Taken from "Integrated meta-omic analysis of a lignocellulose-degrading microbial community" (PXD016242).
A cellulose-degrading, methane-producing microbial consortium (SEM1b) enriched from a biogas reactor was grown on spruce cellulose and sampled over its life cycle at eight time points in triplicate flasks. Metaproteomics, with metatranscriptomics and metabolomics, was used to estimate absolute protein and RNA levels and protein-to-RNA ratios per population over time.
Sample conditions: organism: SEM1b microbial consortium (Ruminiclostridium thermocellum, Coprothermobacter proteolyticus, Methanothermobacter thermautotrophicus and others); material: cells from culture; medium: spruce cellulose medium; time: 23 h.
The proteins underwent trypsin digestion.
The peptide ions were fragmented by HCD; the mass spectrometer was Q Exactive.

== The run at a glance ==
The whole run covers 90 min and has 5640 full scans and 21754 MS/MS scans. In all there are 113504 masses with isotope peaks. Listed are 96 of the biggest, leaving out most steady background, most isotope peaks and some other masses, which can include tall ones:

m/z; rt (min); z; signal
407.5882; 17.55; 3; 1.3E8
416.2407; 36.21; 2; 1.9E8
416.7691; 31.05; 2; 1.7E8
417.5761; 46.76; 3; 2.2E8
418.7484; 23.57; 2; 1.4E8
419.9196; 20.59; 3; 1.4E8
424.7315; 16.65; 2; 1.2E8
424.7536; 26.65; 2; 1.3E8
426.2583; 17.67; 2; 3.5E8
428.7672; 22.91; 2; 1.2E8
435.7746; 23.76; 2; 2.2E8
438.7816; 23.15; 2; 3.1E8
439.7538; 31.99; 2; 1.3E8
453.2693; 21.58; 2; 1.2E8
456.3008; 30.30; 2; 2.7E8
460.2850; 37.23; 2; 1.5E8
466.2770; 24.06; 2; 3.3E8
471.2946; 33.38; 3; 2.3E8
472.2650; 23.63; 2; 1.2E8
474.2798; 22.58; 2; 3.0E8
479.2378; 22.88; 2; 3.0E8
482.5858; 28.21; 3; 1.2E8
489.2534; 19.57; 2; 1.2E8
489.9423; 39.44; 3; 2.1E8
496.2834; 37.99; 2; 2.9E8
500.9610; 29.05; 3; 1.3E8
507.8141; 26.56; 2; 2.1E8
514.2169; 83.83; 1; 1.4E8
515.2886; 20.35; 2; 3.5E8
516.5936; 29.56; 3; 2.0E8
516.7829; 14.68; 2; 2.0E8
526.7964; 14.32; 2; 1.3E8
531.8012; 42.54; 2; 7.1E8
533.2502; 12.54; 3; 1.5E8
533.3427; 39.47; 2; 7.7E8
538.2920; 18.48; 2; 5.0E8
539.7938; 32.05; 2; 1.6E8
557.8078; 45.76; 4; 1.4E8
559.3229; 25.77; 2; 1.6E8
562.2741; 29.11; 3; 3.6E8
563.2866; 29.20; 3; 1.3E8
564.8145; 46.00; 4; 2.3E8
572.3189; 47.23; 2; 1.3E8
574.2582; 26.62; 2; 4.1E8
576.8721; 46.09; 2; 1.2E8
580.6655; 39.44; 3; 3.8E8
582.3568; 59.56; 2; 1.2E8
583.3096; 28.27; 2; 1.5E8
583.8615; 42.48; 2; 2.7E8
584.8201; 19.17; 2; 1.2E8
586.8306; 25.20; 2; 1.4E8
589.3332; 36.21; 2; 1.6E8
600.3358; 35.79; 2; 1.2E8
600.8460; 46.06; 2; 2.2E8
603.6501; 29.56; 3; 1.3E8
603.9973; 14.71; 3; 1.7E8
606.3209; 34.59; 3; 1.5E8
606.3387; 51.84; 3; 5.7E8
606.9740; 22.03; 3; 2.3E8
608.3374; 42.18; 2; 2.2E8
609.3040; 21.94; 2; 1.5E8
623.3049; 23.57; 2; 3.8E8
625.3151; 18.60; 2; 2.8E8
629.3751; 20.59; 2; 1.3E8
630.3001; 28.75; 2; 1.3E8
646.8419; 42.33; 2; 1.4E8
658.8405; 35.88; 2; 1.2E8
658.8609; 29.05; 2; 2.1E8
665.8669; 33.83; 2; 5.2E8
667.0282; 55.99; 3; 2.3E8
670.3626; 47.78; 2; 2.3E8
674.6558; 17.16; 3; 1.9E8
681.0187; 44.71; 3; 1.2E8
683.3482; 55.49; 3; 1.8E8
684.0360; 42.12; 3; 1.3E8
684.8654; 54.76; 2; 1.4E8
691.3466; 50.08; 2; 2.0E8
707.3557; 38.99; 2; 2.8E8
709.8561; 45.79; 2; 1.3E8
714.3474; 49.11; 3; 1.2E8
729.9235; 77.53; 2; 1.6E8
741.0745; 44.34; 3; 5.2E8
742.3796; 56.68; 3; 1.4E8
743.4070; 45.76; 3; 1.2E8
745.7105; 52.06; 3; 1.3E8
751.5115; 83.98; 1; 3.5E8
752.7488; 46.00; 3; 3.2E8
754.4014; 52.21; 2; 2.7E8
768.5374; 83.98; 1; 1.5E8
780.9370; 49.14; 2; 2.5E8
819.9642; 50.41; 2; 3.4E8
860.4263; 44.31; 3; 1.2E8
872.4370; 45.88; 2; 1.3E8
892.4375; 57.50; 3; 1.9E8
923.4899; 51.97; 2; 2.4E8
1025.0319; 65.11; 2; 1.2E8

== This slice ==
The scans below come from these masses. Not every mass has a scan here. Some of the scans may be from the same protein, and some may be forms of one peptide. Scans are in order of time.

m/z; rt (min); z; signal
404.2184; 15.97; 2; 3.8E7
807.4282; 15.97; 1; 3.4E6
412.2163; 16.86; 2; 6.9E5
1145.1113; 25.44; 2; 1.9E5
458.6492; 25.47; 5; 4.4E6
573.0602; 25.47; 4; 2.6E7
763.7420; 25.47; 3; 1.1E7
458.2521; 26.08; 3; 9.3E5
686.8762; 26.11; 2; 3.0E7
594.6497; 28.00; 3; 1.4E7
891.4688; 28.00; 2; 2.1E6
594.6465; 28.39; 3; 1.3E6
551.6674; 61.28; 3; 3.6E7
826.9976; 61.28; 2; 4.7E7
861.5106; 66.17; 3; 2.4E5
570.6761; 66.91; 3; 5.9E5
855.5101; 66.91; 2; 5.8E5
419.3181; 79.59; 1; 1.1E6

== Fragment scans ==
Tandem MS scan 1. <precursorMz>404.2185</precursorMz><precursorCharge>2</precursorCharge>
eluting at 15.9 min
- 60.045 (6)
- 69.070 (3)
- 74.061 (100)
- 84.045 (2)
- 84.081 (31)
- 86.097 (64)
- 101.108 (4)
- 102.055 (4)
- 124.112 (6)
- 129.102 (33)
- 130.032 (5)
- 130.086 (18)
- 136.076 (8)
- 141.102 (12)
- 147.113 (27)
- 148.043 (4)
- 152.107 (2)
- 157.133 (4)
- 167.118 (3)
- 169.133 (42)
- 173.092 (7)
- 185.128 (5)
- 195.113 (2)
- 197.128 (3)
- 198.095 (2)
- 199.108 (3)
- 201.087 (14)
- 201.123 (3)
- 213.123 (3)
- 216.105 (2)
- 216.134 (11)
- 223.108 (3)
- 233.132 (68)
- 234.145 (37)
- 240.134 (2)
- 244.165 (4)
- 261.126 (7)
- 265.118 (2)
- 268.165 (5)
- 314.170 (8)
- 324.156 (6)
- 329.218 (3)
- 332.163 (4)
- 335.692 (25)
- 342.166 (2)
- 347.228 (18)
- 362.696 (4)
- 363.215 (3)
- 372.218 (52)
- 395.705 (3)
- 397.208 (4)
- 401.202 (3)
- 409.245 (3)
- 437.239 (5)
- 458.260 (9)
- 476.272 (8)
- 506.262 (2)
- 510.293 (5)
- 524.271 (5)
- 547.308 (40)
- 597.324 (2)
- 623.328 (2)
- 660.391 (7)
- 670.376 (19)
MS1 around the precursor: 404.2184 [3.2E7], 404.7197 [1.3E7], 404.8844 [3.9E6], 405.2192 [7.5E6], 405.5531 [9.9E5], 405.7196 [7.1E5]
Top hit: M[Oxidation]IAELSK (high)
Protein: 3-phosphoshikimate 1-carboxyvinyltransferase (aroA, A3DGD9, Acetivibrio thermocellus)
Peak labels: Imm-S at 60.045 | Imm-E-H2O at 84.045 | Imm-K-NH3 at 84.081 | Imm-L/I at 86.097 | Imm-K at 101.108 | Imm-E at 102.055 | y1-H2O at 129.102 | y1-NH3 at 130.086 | y1 at 147.113 | internal IA-CO at 157.133 | internal AE-CO at 173.092 | internal IA at 185.128 | b2-CH4SO at 197.128 | internal AE at 201.087 | internal LS at 201.123 | y2-H2O at 216.134 | a2 at 233.132 | y2 at 234.145 | b2 at 261.126 | b3-CH4SO at 268.165 | internal IAE at 314.170 | y3-H2O at 329.218 | b3 at 332.163 | y3 at 347.228 | parent-CH4SO^2 at 372.218 | parent-NH3^2 at 395.705 | b4-CH4SO at 397.208 | internal AELS at 401.202 | y4-H2O at 458.260 | y4 at 476.272 | b5-CH4SO at 510.293 | y5 at 547.308 | b6-CH4SO at 597.324 | y6 at 660.391

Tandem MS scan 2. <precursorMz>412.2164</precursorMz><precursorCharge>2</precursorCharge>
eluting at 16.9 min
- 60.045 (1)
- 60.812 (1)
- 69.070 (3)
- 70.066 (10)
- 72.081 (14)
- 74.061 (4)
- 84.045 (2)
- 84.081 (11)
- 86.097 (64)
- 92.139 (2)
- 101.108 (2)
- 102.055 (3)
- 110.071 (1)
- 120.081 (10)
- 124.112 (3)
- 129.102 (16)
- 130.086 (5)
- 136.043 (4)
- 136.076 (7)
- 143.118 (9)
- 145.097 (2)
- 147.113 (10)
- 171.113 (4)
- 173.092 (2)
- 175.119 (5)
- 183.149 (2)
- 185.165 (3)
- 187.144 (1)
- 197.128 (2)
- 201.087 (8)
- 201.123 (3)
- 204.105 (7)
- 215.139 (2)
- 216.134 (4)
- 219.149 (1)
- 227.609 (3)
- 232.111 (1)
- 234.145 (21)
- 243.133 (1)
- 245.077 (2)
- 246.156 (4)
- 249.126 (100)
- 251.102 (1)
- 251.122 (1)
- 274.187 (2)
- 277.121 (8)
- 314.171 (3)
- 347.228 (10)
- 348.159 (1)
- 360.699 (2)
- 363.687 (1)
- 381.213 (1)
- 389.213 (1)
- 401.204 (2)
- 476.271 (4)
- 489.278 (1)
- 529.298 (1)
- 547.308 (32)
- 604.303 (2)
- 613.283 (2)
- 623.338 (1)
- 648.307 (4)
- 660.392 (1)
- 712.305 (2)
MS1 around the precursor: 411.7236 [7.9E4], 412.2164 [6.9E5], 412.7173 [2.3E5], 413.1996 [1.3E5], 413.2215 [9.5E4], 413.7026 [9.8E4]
Relative to scan 1, this peptide measures about 16.00 Da heavier. The peaks in common include that scan's y1, y2, y3, y4, y5 and y6. Shifted by that mass: scan 1's b2 to 277.121, b3 to 348.159.
Top hit: M[Dioxidation]IAELSK (fairly high)
Protein: 3-phosphoshikimate 1-carboxyvinyltransferase (aroA, A3DGD9, Acetivibrio thermocellus)
Peak labels: Imm-S at 60.045 | Imm-E-H2O at 84.045 | Imm-K-NH3 at 84.081 | Imm-L/I at 86.097 | Imm-K at 101.108 | Imm-E at 102.055 | y1-H2O at 129.102 | y1-NH3 at 130.086 | a1 at 136.043 | y1 at 147.113 | internal AE-CO at 173.092 | internal AE at 201.087 | internal LS at 201.123 | internal EL-CO at 215.139 | y2-H2O at 216.134 | y2 at 234.145 | internal EL at 243.133 | a2 at 249.126 | b2 at 277.121 | internal IAE at 314.171 | y3 at 347.228 | b3 at 348.159 | internal AELS at 401.204 | y4 at 476.271 | y5-H2O at 529.298 | y5 at 547.308 | y6 at 660.392

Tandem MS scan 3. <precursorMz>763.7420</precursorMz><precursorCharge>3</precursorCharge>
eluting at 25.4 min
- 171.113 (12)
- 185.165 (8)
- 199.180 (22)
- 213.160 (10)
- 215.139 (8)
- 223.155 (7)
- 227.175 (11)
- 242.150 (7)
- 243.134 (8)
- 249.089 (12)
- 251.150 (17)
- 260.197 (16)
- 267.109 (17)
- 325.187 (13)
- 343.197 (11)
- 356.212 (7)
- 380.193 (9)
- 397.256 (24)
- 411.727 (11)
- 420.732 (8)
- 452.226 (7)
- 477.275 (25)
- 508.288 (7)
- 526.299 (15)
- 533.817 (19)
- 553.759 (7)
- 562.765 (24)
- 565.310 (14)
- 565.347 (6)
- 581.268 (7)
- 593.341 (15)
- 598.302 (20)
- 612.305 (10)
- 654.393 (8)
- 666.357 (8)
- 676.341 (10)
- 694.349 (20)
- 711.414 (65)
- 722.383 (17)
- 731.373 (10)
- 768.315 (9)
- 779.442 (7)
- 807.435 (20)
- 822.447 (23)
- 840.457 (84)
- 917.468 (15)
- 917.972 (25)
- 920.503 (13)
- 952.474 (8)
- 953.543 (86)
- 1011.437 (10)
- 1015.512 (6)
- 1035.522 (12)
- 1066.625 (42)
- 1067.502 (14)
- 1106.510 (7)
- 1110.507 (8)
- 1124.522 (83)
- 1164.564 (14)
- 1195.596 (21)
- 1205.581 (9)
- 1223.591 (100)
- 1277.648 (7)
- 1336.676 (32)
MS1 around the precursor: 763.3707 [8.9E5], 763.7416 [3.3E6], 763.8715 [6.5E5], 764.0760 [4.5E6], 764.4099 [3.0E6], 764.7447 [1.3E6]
Top hit: LGATLHETEDGVIIEGKEHLK (high)
Protein: 3-phosphoshikimate 1-carboxyvinyltransferase (aroA, A3DGD9, Acetivibrio thermocellus)
Peak labels: b2 at 171.113 | internal VI-CO at 185.165 | internal II-CO at 199.180 | internal VI at 213.160 | internal TL at 215.139 | internal LH-CO at 223.155 | internal II at 227.175 | b3 at 242.150 | internal IE at 243.134 | internal LH at 251.150 | y2 at 260.197 | internal HE at 267.109 | b4-H2O at 325.187 | b4 at 343.197 | y6^2 at 356.212 | internal LHE at 380.193 | y3 at 397.256 | y7-H2O^2 at 411.727 | y7^2 at 420.732 | internal GKEH at 452.226 | y8^2 at 477.275 | y4-H2O at 508.288 | y4 at 526.299 | y9^2 at 533.817 | b11-H2O^2 at 553.759 | b11^2 at 562.765 | a6 at 565.347 | b6 at 593.341 | b12^2 at 612.305 | y5 at 654.393 | y6 at 711.414 | b7 at 722.383 | y7-H2O at 822.447 | y7 at 840.457 | y16^2 at 917.468 | y16^2 13C at 917.972 | b9 at 952.474 | y8 at 953.543 | b19^2 at 1015.512 | y9 at 1066.625 | b10 at 1067.502 | b11-H2O at 1106.510 | b11 at 1124.522 | a12 at 1195.596 | b12-H2O at 1205.581 | b12 at 1223.591 | b13 at 1336.676

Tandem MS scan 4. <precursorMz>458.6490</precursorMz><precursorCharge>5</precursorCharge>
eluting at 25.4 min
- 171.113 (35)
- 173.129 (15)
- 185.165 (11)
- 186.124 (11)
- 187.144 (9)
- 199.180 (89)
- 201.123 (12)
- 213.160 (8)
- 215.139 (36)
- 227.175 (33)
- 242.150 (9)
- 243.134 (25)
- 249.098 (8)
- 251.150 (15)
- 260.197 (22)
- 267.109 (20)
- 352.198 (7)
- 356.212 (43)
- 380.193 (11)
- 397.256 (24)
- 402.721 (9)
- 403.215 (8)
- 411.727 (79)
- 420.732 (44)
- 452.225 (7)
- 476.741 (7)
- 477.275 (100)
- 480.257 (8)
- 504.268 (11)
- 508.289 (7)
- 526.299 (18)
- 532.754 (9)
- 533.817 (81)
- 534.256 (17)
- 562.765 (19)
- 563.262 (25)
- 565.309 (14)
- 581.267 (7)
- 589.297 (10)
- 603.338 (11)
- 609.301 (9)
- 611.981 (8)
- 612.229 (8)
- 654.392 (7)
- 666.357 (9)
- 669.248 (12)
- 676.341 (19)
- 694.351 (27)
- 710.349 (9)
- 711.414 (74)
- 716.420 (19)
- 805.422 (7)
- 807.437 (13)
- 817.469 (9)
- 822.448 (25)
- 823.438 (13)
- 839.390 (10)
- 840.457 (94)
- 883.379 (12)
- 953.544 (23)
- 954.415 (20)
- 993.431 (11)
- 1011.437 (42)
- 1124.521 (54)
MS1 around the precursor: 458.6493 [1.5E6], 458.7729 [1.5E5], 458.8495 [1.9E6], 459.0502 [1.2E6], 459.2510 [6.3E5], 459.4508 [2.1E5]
Same neutral mass as scan 3, at another charge and at about the same time. Shared peaks include scan 3's y5, y6, y6^2, y7, y7^2, y8, y8^2 and y9^2.
Top hit: LGATLHETEDGVIIEGKEHLK (high)
Protein: 3-phosphoshikimate 1-carboxyvinyltransferase (aroA, A3DGD9, Acetivibrio thermocellus)
Peak labels: b2 at 171.113 | internal VI-CO at 185.165 | internal GK at 186.124 | internal TL-CO at 187.144 | internal II-CO at 199.180 | internal VI at 213.160 | internal TL at 215.139 | internal II at 227.175 | b3 at 242.150 | internal IE at 243.134 | internal HE-H2O at 249.098 | internal LH at 251.150 | y2 at 260.197 | internal HE at 267.109 | internal TLH at 352.198 | y6^2 at 356.212 | internal LHE at 380.193 | y3 at 397.256 | b8-H2O^2 at 403.215 | y7-H2O^2 at 411.727 | y7^2 at 420.732 | internal GKEH at 452.225 | b9^2 at 476.741 | y8^2 at 477.275 | y4-H2O at 508.289 | y4 at 526.299 | y9^2 at 533.817 | b10^2 at 534.256 | b11^2 at 562.765 | b11^2 13C at 563.262 | y16^3 at 611.981 | y5 at 654.392 | y6 at 711.414 | b8-H2O at 805.422 | y7-H2O at 822.448 | b8 at 823.438 | y7 at 840.457 | y8 at 953.544 | b11 at 1124.521

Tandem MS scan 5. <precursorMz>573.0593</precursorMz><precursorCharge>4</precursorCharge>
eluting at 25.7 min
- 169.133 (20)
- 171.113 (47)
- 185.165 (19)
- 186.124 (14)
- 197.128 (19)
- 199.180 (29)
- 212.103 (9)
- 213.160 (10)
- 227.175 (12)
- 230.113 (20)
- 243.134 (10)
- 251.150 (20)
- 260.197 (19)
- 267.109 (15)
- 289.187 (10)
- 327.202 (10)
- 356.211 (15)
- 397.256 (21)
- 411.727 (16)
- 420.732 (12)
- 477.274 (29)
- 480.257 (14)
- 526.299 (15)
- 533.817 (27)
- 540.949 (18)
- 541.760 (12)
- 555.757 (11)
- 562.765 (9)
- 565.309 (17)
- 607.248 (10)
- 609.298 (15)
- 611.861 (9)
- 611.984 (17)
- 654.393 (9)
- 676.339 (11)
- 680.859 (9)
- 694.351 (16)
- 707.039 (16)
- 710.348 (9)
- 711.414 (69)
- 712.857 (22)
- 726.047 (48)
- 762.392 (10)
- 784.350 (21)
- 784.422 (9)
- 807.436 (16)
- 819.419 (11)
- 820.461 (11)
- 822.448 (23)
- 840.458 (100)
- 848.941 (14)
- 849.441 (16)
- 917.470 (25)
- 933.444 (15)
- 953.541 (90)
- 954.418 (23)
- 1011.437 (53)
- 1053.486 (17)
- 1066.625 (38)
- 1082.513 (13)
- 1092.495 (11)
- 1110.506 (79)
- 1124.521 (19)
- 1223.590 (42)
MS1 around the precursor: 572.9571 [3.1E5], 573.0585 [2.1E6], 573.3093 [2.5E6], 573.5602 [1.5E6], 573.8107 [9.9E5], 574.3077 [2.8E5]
Same neutral mass as scan 4, in a different charge state and at about the same time. The peaks in common include scan 4's y6, y6^2, y7, y7^2, y8, y8^2, y9^2 and y16^3.
Top hit: LGATLHETEDGVIIEGKEHLK (high)
Protein: 3-phosphoshikimate 1-carboxyvinyltransferase (aroA, A3DGD9, Acetivibrio thermocellus)
Peak labels: b2 at 171.113 | internal VI-CO at 185.165 | internal GK at 186.124 | internal II-CO at 199.180 | internal GAT-H2O at 212.103 | internal VI at 213.160 | internal II at 227.175 | internal GAT at 230.113 | internal IE at 243.134 | internal LH at 251.150 | y2 at 260.197 | internal HE at 267.109 | y6^2 at 356.211 | y3 at 397.256 | y7-H2O^2 at 411.727 | y7^2 at 420.732 | y8^2 at 477.274 | y4 at 526.299 | y9^2 at 533.817 | b11^2 at 562.765 | y11^2 at 611.861 | y16^3 at 611.984 | y5 at 654.393 | y19^3 at 707.039 | y6 at 711.414 | y20^3 at 726.047 | y14^2 at 784.422 | y7-H2O at 822.448 | y7 at 840.458 | y15^2 at 848.941 | y15^2 13C at 849.441 | y16^2 at 917.470 | y8 at 953.541 | y9 at 1066.625 | b11 at 1124.521 | b12 at 1223.590

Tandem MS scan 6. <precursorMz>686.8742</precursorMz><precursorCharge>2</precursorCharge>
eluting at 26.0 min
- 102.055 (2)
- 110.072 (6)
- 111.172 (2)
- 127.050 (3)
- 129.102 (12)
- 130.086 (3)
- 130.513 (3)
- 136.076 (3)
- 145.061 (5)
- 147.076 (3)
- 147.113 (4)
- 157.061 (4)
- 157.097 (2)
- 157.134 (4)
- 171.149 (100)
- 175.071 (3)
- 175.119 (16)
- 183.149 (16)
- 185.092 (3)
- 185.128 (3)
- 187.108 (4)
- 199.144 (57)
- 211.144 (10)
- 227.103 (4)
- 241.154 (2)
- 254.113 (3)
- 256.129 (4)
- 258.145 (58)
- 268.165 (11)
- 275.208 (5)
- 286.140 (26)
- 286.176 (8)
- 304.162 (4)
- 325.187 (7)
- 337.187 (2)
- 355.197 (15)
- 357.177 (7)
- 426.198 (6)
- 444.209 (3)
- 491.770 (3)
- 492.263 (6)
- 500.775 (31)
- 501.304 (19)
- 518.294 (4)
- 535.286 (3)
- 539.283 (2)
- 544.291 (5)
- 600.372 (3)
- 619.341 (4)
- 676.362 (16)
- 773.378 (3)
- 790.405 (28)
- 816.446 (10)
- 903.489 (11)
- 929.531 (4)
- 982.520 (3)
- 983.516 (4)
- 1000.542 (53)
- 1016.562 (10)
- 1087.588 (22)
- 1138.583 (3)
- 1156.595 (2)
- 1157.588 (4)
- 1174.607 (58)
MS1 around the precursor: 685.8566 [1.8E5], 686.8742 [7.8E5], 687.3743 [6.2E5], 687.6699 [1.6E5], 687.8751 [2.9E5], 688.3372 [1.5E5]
Top hit: VVSSPLNGTTIER (high)
Protein: 3-phosphoshikimate 1-carboxyvinyltransferase (aroA, A3DGD9, Acetivibrio thermocellus)
Peak labels: Imm-E at 102.055 | internal SS-CO at 147.076 | internal SS-H2O at 157.061 | internal SP-CO at 157.097 | a2 at 171.149 | internal SS at 175.071 | y1 at 175.119 | internal PL-CO at 183.149 | internal SP at 185.092 | internal VS at 187.108 | b2 at 199.144 | internal PL at 211.144 | b3-H2O at 268.165 | b3 at 286.176 | y2 at 304.162 | internal PLN at 325.187 | b4-H2O at 355.197 | y9-H2O^2 at 491.770 | y9-NH3^2 at 492.263 | y9^2 at 500.775 | y4 at 518.294 | y10-H2O^2 at 535.286 | y10^2 at 544.291 | y5 at 619.341 | y6 at 676.362 | y7-NH3 at 773.378 | y7 at 790.405 | y8 at 903.489 | y9-NH3 at 983.516 | y9 at 1000.542 | y11-H2O at 1156.595 | y11-NH3 at 1157.588 | y11 at 1174.607

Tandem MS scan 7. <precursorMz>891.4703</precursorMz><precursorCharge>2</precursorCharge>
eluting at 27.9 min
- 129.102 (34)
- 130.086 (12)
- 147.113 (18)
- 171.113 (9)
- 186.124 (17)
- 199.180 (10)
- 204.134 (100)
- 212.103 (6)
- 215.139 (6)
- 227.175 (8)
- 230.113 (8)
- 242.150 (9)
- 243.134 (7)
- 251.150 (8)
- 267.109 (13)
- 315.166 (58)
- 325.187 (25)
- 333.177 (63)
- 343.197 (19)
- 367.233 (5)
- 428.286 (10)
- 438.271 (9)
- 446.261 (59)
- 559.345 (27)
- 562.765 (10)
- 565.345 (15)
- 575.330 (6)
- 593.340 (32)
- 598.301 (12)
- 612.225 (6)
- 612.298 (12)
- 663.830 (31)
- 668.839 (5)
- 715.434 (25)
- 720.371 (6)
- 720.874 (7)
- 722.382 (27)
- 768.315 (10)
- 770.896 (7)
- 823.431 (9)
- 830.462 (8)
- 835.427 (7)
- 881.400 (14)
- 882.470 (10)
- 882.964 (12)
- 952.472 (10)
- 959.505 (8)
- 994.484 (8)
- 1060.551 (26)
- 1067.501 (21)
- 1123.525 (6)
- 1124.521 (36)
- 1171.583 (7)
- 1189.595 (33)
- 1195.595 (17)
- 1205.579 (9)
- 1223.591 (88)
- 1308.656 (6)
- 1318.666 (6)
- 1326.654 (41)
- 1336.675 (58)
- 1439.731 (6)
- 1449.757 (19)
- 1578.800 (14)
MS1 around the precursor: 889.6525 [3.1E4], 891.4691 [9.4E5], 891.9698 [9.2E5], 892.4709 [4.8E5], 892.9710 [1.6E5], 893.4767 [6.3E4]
Relative to scan 3, the neutral mass is about 507.28 Da lighter. Recurring here: that scan's b7, b9, b10, b11, b11^2, b12, b12^2 and b13. Shifted by that mass: that scan's y5 to 147.113 (y1 here), y6 to 204.134 (y2 here), y7 to 333.177 (y3 here), y8 to 446.261 (y4 here), y9 to 559.345 (y5 here).
Top hit: LGATLHETEDGVIIEGK (high)
Protein: 3-phosphoshikimate 1-carboxyvinyltransferase (aroA, A3DGD9, Acetivibrio thermocellus)
Peak labels: y1-H2O at 129.102 | y1-NH3 at 130.086 | y1 at 147.113 | b2 at 171.113 | y2-H2O at 186.124 | internal II-CO at 199.180 | y2 at 204.134 | internal GAT-H2O at 212.103 | internal TL at 215.139 | internal II at 227.175 | internal GAT at 230.113 | b3 at 242.150 | internal IE at 243.134 | internal LH at 251.150 | internal HE at 267.109 | y3-H2O at 315.166 | b4-H2O at 325.187 | y3 at 333.177 | b4 at 343.197 | b5-H2O at 438.271 | y4 at 446.261 | y5 at 559.345 | b11^2 at 562.765 | a6 at 565.345 | b6-H2O at 575.330 | b6 at 593.340 | b12^2 at 612.298 | y12^2 at 663.830 | b13^2 at 668.839 | y7 at 715.434 | y13^2 at 720.371 | y13^2 13C at 720.874 | b7 at 722.382 | y14^2 at 770.896 | b8 at 823.431 | y8 at 830.462 | parent-H2O^2 at 882.470 | b9 at 952.472 | y9 at 959.505 | y10 at 1060.551 | b10 at 1067.501 | b11 at 1124.521 | y11-H2O at 1171.583 | y11 at 1189.595 | a12 at 1195.595 | b12-H2O at 1205.579 | b12 at 1223.591 | b13-H2O at 1318.666 | y12 at 1326.654 | b13 at 1336.675 | y13 at 1439.731 | b14 at 1449.757 | b15 at 1578.800

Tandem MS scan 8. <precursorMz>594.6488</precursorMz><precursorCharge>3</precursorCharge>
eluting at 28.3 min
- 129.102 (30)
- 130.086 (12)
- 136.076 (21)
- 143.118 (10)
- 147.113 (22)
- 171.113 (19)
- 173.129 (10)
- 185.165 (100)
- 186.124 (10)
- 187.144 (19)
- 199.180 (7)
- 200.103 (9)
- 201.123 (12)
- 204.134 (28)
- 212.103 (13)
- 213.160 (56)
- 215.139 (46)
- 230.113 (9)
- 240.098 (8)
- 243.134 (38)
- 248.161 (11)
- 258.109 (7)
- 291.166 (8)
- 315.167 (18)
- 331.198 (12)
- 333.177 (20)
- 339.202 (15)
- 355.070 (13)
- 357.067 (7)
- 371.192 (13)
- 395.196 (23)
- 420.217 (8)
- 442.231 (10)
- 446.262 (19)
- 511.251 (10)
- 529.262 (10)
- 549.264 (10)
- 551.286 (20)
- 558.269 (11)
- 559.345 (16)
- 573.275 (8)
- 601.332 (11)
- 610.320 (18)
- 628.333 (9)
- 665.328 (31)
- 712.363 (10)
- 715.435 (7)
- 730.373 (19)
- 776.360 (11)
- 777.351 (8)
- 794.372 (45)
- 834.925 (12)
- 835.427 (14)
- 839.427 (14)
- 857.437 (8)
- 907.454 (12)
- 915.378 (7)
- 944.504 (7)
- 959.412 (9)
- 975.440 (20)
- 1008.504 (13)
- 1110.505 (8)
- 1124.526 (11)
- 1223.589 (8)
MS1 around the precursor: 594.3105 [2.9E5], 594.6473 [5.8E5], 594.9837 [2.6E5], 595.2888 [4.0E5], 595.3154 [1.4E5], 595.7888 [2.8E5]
Same neutral mass as scan 7, in a different charge state and at about the same time. Shared peaks include that scan's b11, b12, y1, y2, y3, y4, y5 and y7.
Top hit: LGATLHETEDGVIIEGK (high)
Protein: 3-phosphoshikimate 1-carboxyvinyltransferase (aroA, A3DGD9, Acetivibrio thermocellus)
Peak labels: y1-H2O at 129.102 | y1-NH3 at 130.086 | a2 at 143.118 | y1 at 147.113 | b2 at 171.113 | y2-H2O at 186.124 | y2 at 204.134 | y3-H2O at 315.167 | y3 at 333.177 | y4 at 446.262 | y5 at 559.345 | y7 at 715.435 | y16^2 at 834.925 | y16^2 13C at 835.427 | b11 at 1124.526 | b12 at 1223.589

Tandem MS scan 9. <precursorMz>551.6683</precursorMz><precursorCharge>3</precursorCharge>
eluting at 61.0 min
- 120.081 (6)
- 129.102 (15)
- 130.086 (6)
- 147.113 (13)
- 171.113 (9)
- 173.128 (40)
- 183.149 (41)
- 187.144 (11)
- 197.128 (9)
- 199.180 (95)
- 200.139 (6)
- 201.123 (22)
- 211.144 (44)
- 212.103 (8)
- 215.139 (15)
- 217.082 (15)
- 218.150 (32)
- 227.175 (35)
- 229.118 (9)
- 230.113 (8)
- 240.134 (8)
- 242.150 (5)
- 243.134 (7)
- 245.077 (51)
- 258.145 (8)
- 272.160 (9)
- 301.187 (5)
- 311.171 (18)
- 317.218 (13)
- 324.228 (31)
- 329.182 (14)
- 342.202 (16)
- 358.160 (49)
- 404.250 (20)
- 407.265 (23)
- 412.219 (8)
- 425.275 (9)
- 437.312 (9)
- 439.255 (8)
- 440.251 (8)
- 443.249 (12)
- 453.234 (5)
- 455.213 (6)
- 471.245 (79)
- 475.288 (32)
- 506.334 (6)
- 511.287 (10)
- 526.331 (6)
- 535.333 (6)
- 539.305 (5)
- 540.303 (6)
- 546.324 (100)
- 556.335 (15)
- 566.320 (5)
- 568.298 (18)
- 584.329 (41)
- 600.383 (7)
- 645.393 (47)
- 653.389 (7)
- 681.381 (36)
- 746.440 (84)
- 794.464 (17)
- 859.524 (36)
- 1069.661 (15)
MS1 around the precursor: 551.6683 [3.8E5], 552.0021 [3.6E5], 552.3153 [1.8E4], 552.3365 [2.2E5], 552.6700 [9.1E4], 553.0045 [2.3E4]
Top hit: LIDEIPIITVAASVAK (high)
Protein: 3-phosphoshikimate 1-carboxyvinyltransferase (aroA, A3DGD9, Acetivibrio thermocellus)
Peak labels: y1-H2O at 129.102 | y1-NH3 at 130.086 | y1 at 147.113 | internal VA at 171.113 | internal IP-CO at 183.149 | internal IT-CO at 187.144 | internal IT-H2O at 197.128 | a2 at 199.180 | y2-H2O at 200.139 | y2-NH3 at 201.123 | internal IP at 211.144 | internal AAS-H2O at 212.103 | internal IT at 215.139 | internal DE-CO at 217.082 | y2 at 218.150 | b2 at 227.175 | internal ID at 229.118 | internal AAS at 230.113 | internal ASV-H2O at 240.134 | internal VAA at 242.150 | internal EI at 243.134 | internal DE at 245.077 | internal ASV at 258.145 | internal TVA at 272.160 | y3 at 317.218 | internal IPI at 324.228 | internal VAAS at 329.182 | b3 at 342.202 | internal IDE at 358.160 | y4 at 404.250 | internal PIIT at 425.275 | internal IPII at 437.312 | a4 at 443.249 | b4-H2O at 453.234 | internal DEIP at 455.213 | b4 at 471.245 | y5 at 475.288 | y11-H2O^2 at 526.331 | y11^2 at 535.333 | y6 at 546.324 | a5 at 556.335 | b5-H2O at 566.320 | b5 at 584.329 | y7 at 645.393 | a6 at 653.389 | b6 at 681.381 | y8 at 746.440 | b7 at 794.464 | y9 at 859.524 | y11 at 1069.661

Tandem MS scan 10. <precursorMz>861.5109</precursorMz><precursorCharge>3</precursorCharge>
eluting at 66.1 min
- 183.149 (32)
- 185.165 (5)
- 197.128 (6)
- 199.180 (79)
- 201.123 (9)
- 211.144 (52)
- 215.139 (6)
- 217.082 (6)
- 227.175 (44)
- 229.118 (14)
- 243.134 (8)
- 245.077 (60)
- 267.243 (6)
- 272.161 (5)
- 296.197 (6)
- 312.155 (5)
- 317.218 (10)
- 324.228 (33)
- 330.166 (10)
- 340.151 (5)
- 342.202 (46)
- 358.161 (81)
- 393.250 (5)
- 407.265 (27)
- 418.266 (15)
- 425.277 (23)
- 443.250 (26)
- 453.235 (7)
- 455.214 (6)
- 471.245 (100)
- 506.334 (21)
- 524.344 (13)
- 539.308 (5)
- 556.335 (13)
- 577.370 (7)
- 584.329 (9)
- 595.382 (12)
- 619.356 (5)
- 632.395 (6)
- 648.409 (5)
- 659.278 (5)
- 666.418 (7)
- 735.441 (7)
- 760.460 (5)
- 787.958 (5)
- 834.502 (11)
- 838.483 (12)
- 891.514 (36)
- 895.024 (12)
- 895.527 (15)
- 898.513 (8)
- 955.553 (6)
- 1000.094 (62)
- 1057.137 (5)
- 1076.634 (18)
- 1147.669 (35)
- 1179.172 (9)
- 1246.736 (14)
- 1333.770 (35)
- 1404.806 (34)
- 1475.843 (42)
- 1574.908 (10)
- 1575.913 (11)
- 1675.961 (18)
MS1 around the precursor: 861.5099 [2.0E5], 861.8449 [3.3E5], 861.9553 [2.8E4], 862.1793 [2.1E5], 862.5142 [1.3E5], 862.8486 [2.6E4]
Against scan 9, the neutral mass is about 929.53 Da heavier. The peaks in common include that scan's b2, b3, b4 and b5. Moved by the same mass: that scan's y1 to 1076.634 (y10 here), y2 to 1147.669 (y11 here), y3 to 1246.736 (y12 here), y4 to 1333.770 (y13 here), y5 to 1404.806 (y14 here).
Top hit: LIDEIPIITVAASVAK[Carbamidomethyl]GTTTITGLK (medium)
Protein: 3-phosphoshikimate 1-carboxyvinyltransferase (aroA, A3DGD9, Acetivibrio thermocellus), if the peptide is right
Peak labels: internal IP-CO at 183.149 | internal IT-H2O at 197.128 | a2 at 199.180 | y4-NH3^2 at 201.123 | internal IP at 211.144 | internal IT at 215.139 | internal DE-CO at 217.082 | b2 at 227.175 | internal ID at 229.118 | internal EI at 243.134 | internal DE at 245.077 | internal TVA at 272.161 | y3 at 317.218 | internal IPI at 324.228 | internal IDE-H2O at 340.151 | b3 at 342.202 | internal IDE at 358.161 | y4 at 418.266 | internal PIIT at 425.277 | a4 at 443.250 | b4-H2O at 453.235 | internal DEIP at 455.214 | b4 at 471.245 | internal PIITV at 524.344 | a5 at 556.335 | b5 at 584.329 | internal PIITVA at 595.382 | y6 at 632.395 | y16^2 at 787.958 | y17^2 at 838.483 | y9 at 891.514 | y18^2 at 895.024 | y18^2 13C at 895.527 | y20^2 at 1000.094 | y10 at 1076.634 | y11 at 1147.669 | y12 at 1246.736 | y13 at 1333.770 | y14 at 1404.806 | y15 at 1475.843 | y16 at 1574.908 | y16 13C at 1575.913 | y17 at 1675.961

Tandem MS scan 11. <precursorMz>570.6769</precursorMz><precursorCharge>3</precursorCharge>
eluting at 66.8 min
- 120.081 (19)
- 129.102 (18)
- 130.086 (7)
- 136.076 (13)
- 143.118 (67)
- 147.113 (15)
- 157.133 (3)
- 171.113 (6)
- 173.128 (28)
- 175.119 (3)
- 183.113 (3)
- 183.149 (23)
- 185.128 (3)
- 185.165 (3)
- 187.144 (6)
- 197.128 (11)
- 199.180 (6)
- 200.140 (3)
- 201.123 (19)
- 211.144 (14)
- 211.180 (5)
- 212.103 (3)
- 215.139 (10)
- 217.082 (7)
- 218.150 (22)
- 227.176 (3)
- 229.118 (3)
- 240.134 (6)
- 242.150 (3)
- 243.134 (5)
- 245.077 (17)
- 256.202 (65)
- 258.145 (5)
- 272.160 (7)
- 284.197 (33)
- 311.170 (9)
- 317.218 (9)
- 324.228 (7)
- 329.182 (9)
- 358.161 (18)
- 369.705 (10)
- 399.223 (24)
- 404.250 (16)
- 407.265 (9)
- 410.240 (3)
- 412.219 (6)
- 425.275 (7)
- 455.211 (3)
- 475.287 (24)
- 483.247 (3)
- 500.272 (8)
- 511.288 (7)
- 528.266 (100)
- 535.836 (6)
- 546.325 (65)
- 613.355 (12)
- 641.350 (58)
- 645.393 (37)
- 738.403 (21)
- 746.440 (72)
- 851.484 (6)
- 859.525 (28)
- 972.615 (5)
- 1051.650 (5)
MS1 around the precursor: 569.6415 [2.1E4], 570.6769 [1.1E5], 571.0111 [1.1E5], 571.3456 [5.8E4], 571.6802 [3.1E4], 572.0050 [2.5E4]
Against scan 9, the neutral mass is about 57.03 Da heavier. Recurring here: that scan's y2, y3, y4, y5, y6, y7, y8 and y9. Moved by the same mass: that scan's b2 to 284.197, b3 to 399.223, b4 to 528.266, b5 to 641.350, b6 to 738.403.
Top hit: [Carbamidomethyl]-LIDEIPIITVAASVAK (fairly high)
Protein: 3-phosphoshikimate 1-carboxyvinyltransferase (aroA, A3DGD9, Acetivibrio thermocellus)
Peak labels: y1-H2O at 129.102 | y1-NH3 at 130.086 | a1 at 143.118 | y1 at 147.113 | b1 at 171.113 | internal IP-CO at 183.149 | internal IT-CO at 187.144 | internal IT-H2O at 197.128 | internal II-CO at 199.180 | y2-H2O at 200.140 | y2-NH3 at 201.123 | internal IP at 211.144 | internal IT at 215.139 | internal DE-CO at 217.082 | y2 at 218.150 | internal II at 227.176 | internal ID at 229.118 | internal ASV-H2O at 240.134 | internal VAA at 242.150 | internal EI at 243.134 | internal DE at 245.077 | a2 at 256.202 | internal ASV at 258.145 | internal TVA at 272.160 | b2 at 284.197 | y3 at 317.218 | internal IPI at 324.228 | internal VAAS at 329.182 | internal IDE at 358.161 | b3 at 399.223 | y4 at 404.250 | internal PIIT at 425.275 | internal DEIP at 455.211 | y5 at 475.287 | a4 at 500.272 | b4 at 528.266 | y6 at 546.325 | a5 at 613.355 | b5 at 641.350 | y7 at 645.393 | b6 at 738.403 | y8 at 746.440 | b7 at 851.484 | y9 at 859.525 | y10 at 972.615 | y11-H2O at 1051.650

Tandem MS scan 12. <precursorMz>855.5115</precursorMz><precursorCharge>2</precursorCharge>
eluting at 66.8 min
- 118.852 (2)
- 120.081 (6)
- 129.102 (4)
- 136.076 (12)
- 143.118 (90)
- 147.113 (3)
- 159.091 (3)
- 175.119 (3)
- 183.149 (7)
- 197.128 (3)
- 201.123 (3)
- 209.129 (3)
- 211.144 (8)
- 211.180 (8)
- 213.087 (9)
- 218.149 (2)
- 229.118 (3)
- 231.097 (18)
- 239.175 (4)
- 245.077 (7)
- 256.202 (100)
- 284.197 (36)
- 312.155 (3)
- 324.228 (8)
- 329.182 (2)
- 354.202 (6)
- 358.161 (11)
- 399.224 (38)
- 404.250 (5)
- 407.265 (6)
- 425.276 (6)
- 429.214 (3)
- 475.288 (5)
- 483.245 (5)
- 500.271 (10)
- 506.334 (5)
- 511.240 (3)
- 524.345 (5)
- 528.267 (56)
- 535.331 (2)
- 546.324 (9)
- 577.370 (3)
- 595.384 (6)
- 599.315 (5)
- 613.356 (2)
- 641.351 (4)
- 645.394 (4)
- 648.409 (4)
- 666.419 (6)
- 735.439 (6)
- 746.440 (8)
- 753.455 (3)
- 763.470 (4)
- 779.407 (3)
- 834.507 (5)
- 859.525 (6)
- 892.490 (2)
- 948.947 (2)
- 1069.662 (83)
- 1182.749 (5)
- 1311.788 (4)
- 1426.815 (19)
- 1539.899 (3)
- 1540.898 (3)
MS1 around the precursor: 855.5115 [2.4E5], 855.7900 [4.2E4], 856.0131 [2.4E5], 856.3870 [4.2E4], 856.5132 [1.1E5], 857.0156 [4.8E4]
Same neutral mass as scan 11, in a different charge state and at about the same time. Recurring here: that scan's y1, y2, y4, y5, y6, y7, y8 and y9.
Top hit: [Carbamidomethyl]-LIDEIPIITVAASVAK (fairly high)
Protein: 3-phosphoshikimate 1-carboxyvinyltransferase (aroA, A3DGD9, Acetivibrio thermocellus)
Peak labels: y1-H2O at 129.102 | a1 at 143.118 | y1 at 147.113 | internal IP-CO at 183.149 | y2-NH3 at 201.123 | internal IP at 211.144 | y2 at 218.149 | internal ID at 229.118 | internal DE at 245.077 | a2 at 256.202 | b2 at 284.197 | internal IPI at 324.228 | internal VAAS at 329.182 | internal IDE at 358.161 | b3 at 399.224 | y4 at 404.250 | internal PIIT at 425.276 | y5 at 475.288 | a4 at 500.271 | internal PIITV at 524.345 | b4 at 528.267 | y11^2 at 535.331 | y6 at 546.324 | internal PIITVA at 595.384 | a5 at 613.356 | b5 at 641.351 | y7 at 645.394 | y8 at 746.440 | y9 at 859.525 | y11 at 1069.662 | y12 at 1182.749 | y13 at 1311.788 | y14 at 1426.815 | y15 at 1539.899 | y15 13C at 1540.898

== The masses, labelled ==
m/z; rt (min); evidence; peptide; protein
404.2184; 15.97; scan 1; M[Oxidation]IAELSK; aroA
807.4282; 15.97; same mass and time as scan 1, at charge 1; M[Oxidation]IAELSK; aroA
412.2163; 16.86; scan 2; M[Dioxidation]IAELSK; aroA
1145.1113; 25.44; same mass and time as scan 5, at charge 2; LGATLHETEDGVIIEGKEHLK; aroA
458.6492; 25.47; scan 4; LGATLHETEDGVIIEGKEHLK; aroA
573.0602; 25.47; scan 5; LGATLHETEDGVIIEGKEHLK; aroA
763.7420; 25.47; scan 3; LGATLHETEDGVIIEGKEHLK; aroA
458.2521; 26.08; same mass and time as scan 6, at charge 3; VVSSPLNGTTIER; aroA
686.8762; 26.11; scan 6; VVSSPLNGTTIER; aroA
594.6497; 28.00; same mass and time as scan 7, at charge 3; LGATLHETEDGVIIEGK; aroA
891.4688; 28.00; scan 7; LGATLHETEDGVIIEGK; aroA
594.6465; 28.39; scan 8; LGATLHETEDGVIIEGK; aroA
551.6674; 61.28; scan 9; LIDEIPIITVAASVAK; aroA
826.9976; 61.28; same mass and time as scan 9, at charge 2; LIDEIPIITVAASVAK; aroA
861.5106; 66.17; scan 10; LIDEIPIITVAASVAK[Carbamidomethyl]GTTTITGLK (uncertain); aroA, if the peptide is right
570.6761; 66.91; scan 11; [Carbamidomethyl]-LIDEIPIITVAASVAK; aroA
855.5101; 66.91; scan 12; [Carbamidomethyl]-LIDEIPIITVAASVAK; aroA
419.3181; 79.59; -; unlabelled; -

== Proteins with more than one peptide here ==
- Scans 1, 2, 3, 4, 5, 6, 7, 8, 9, 11 and 12: 5 peptides of 3-phosphoshikimate 1-carboxyvinyltransferase (aroA, A3DGD9, Acetivibrio thermocellus). These scans cover residues 292-304, 310-325 and 347-374 of its 423 residues. Scan 10 may belong here too.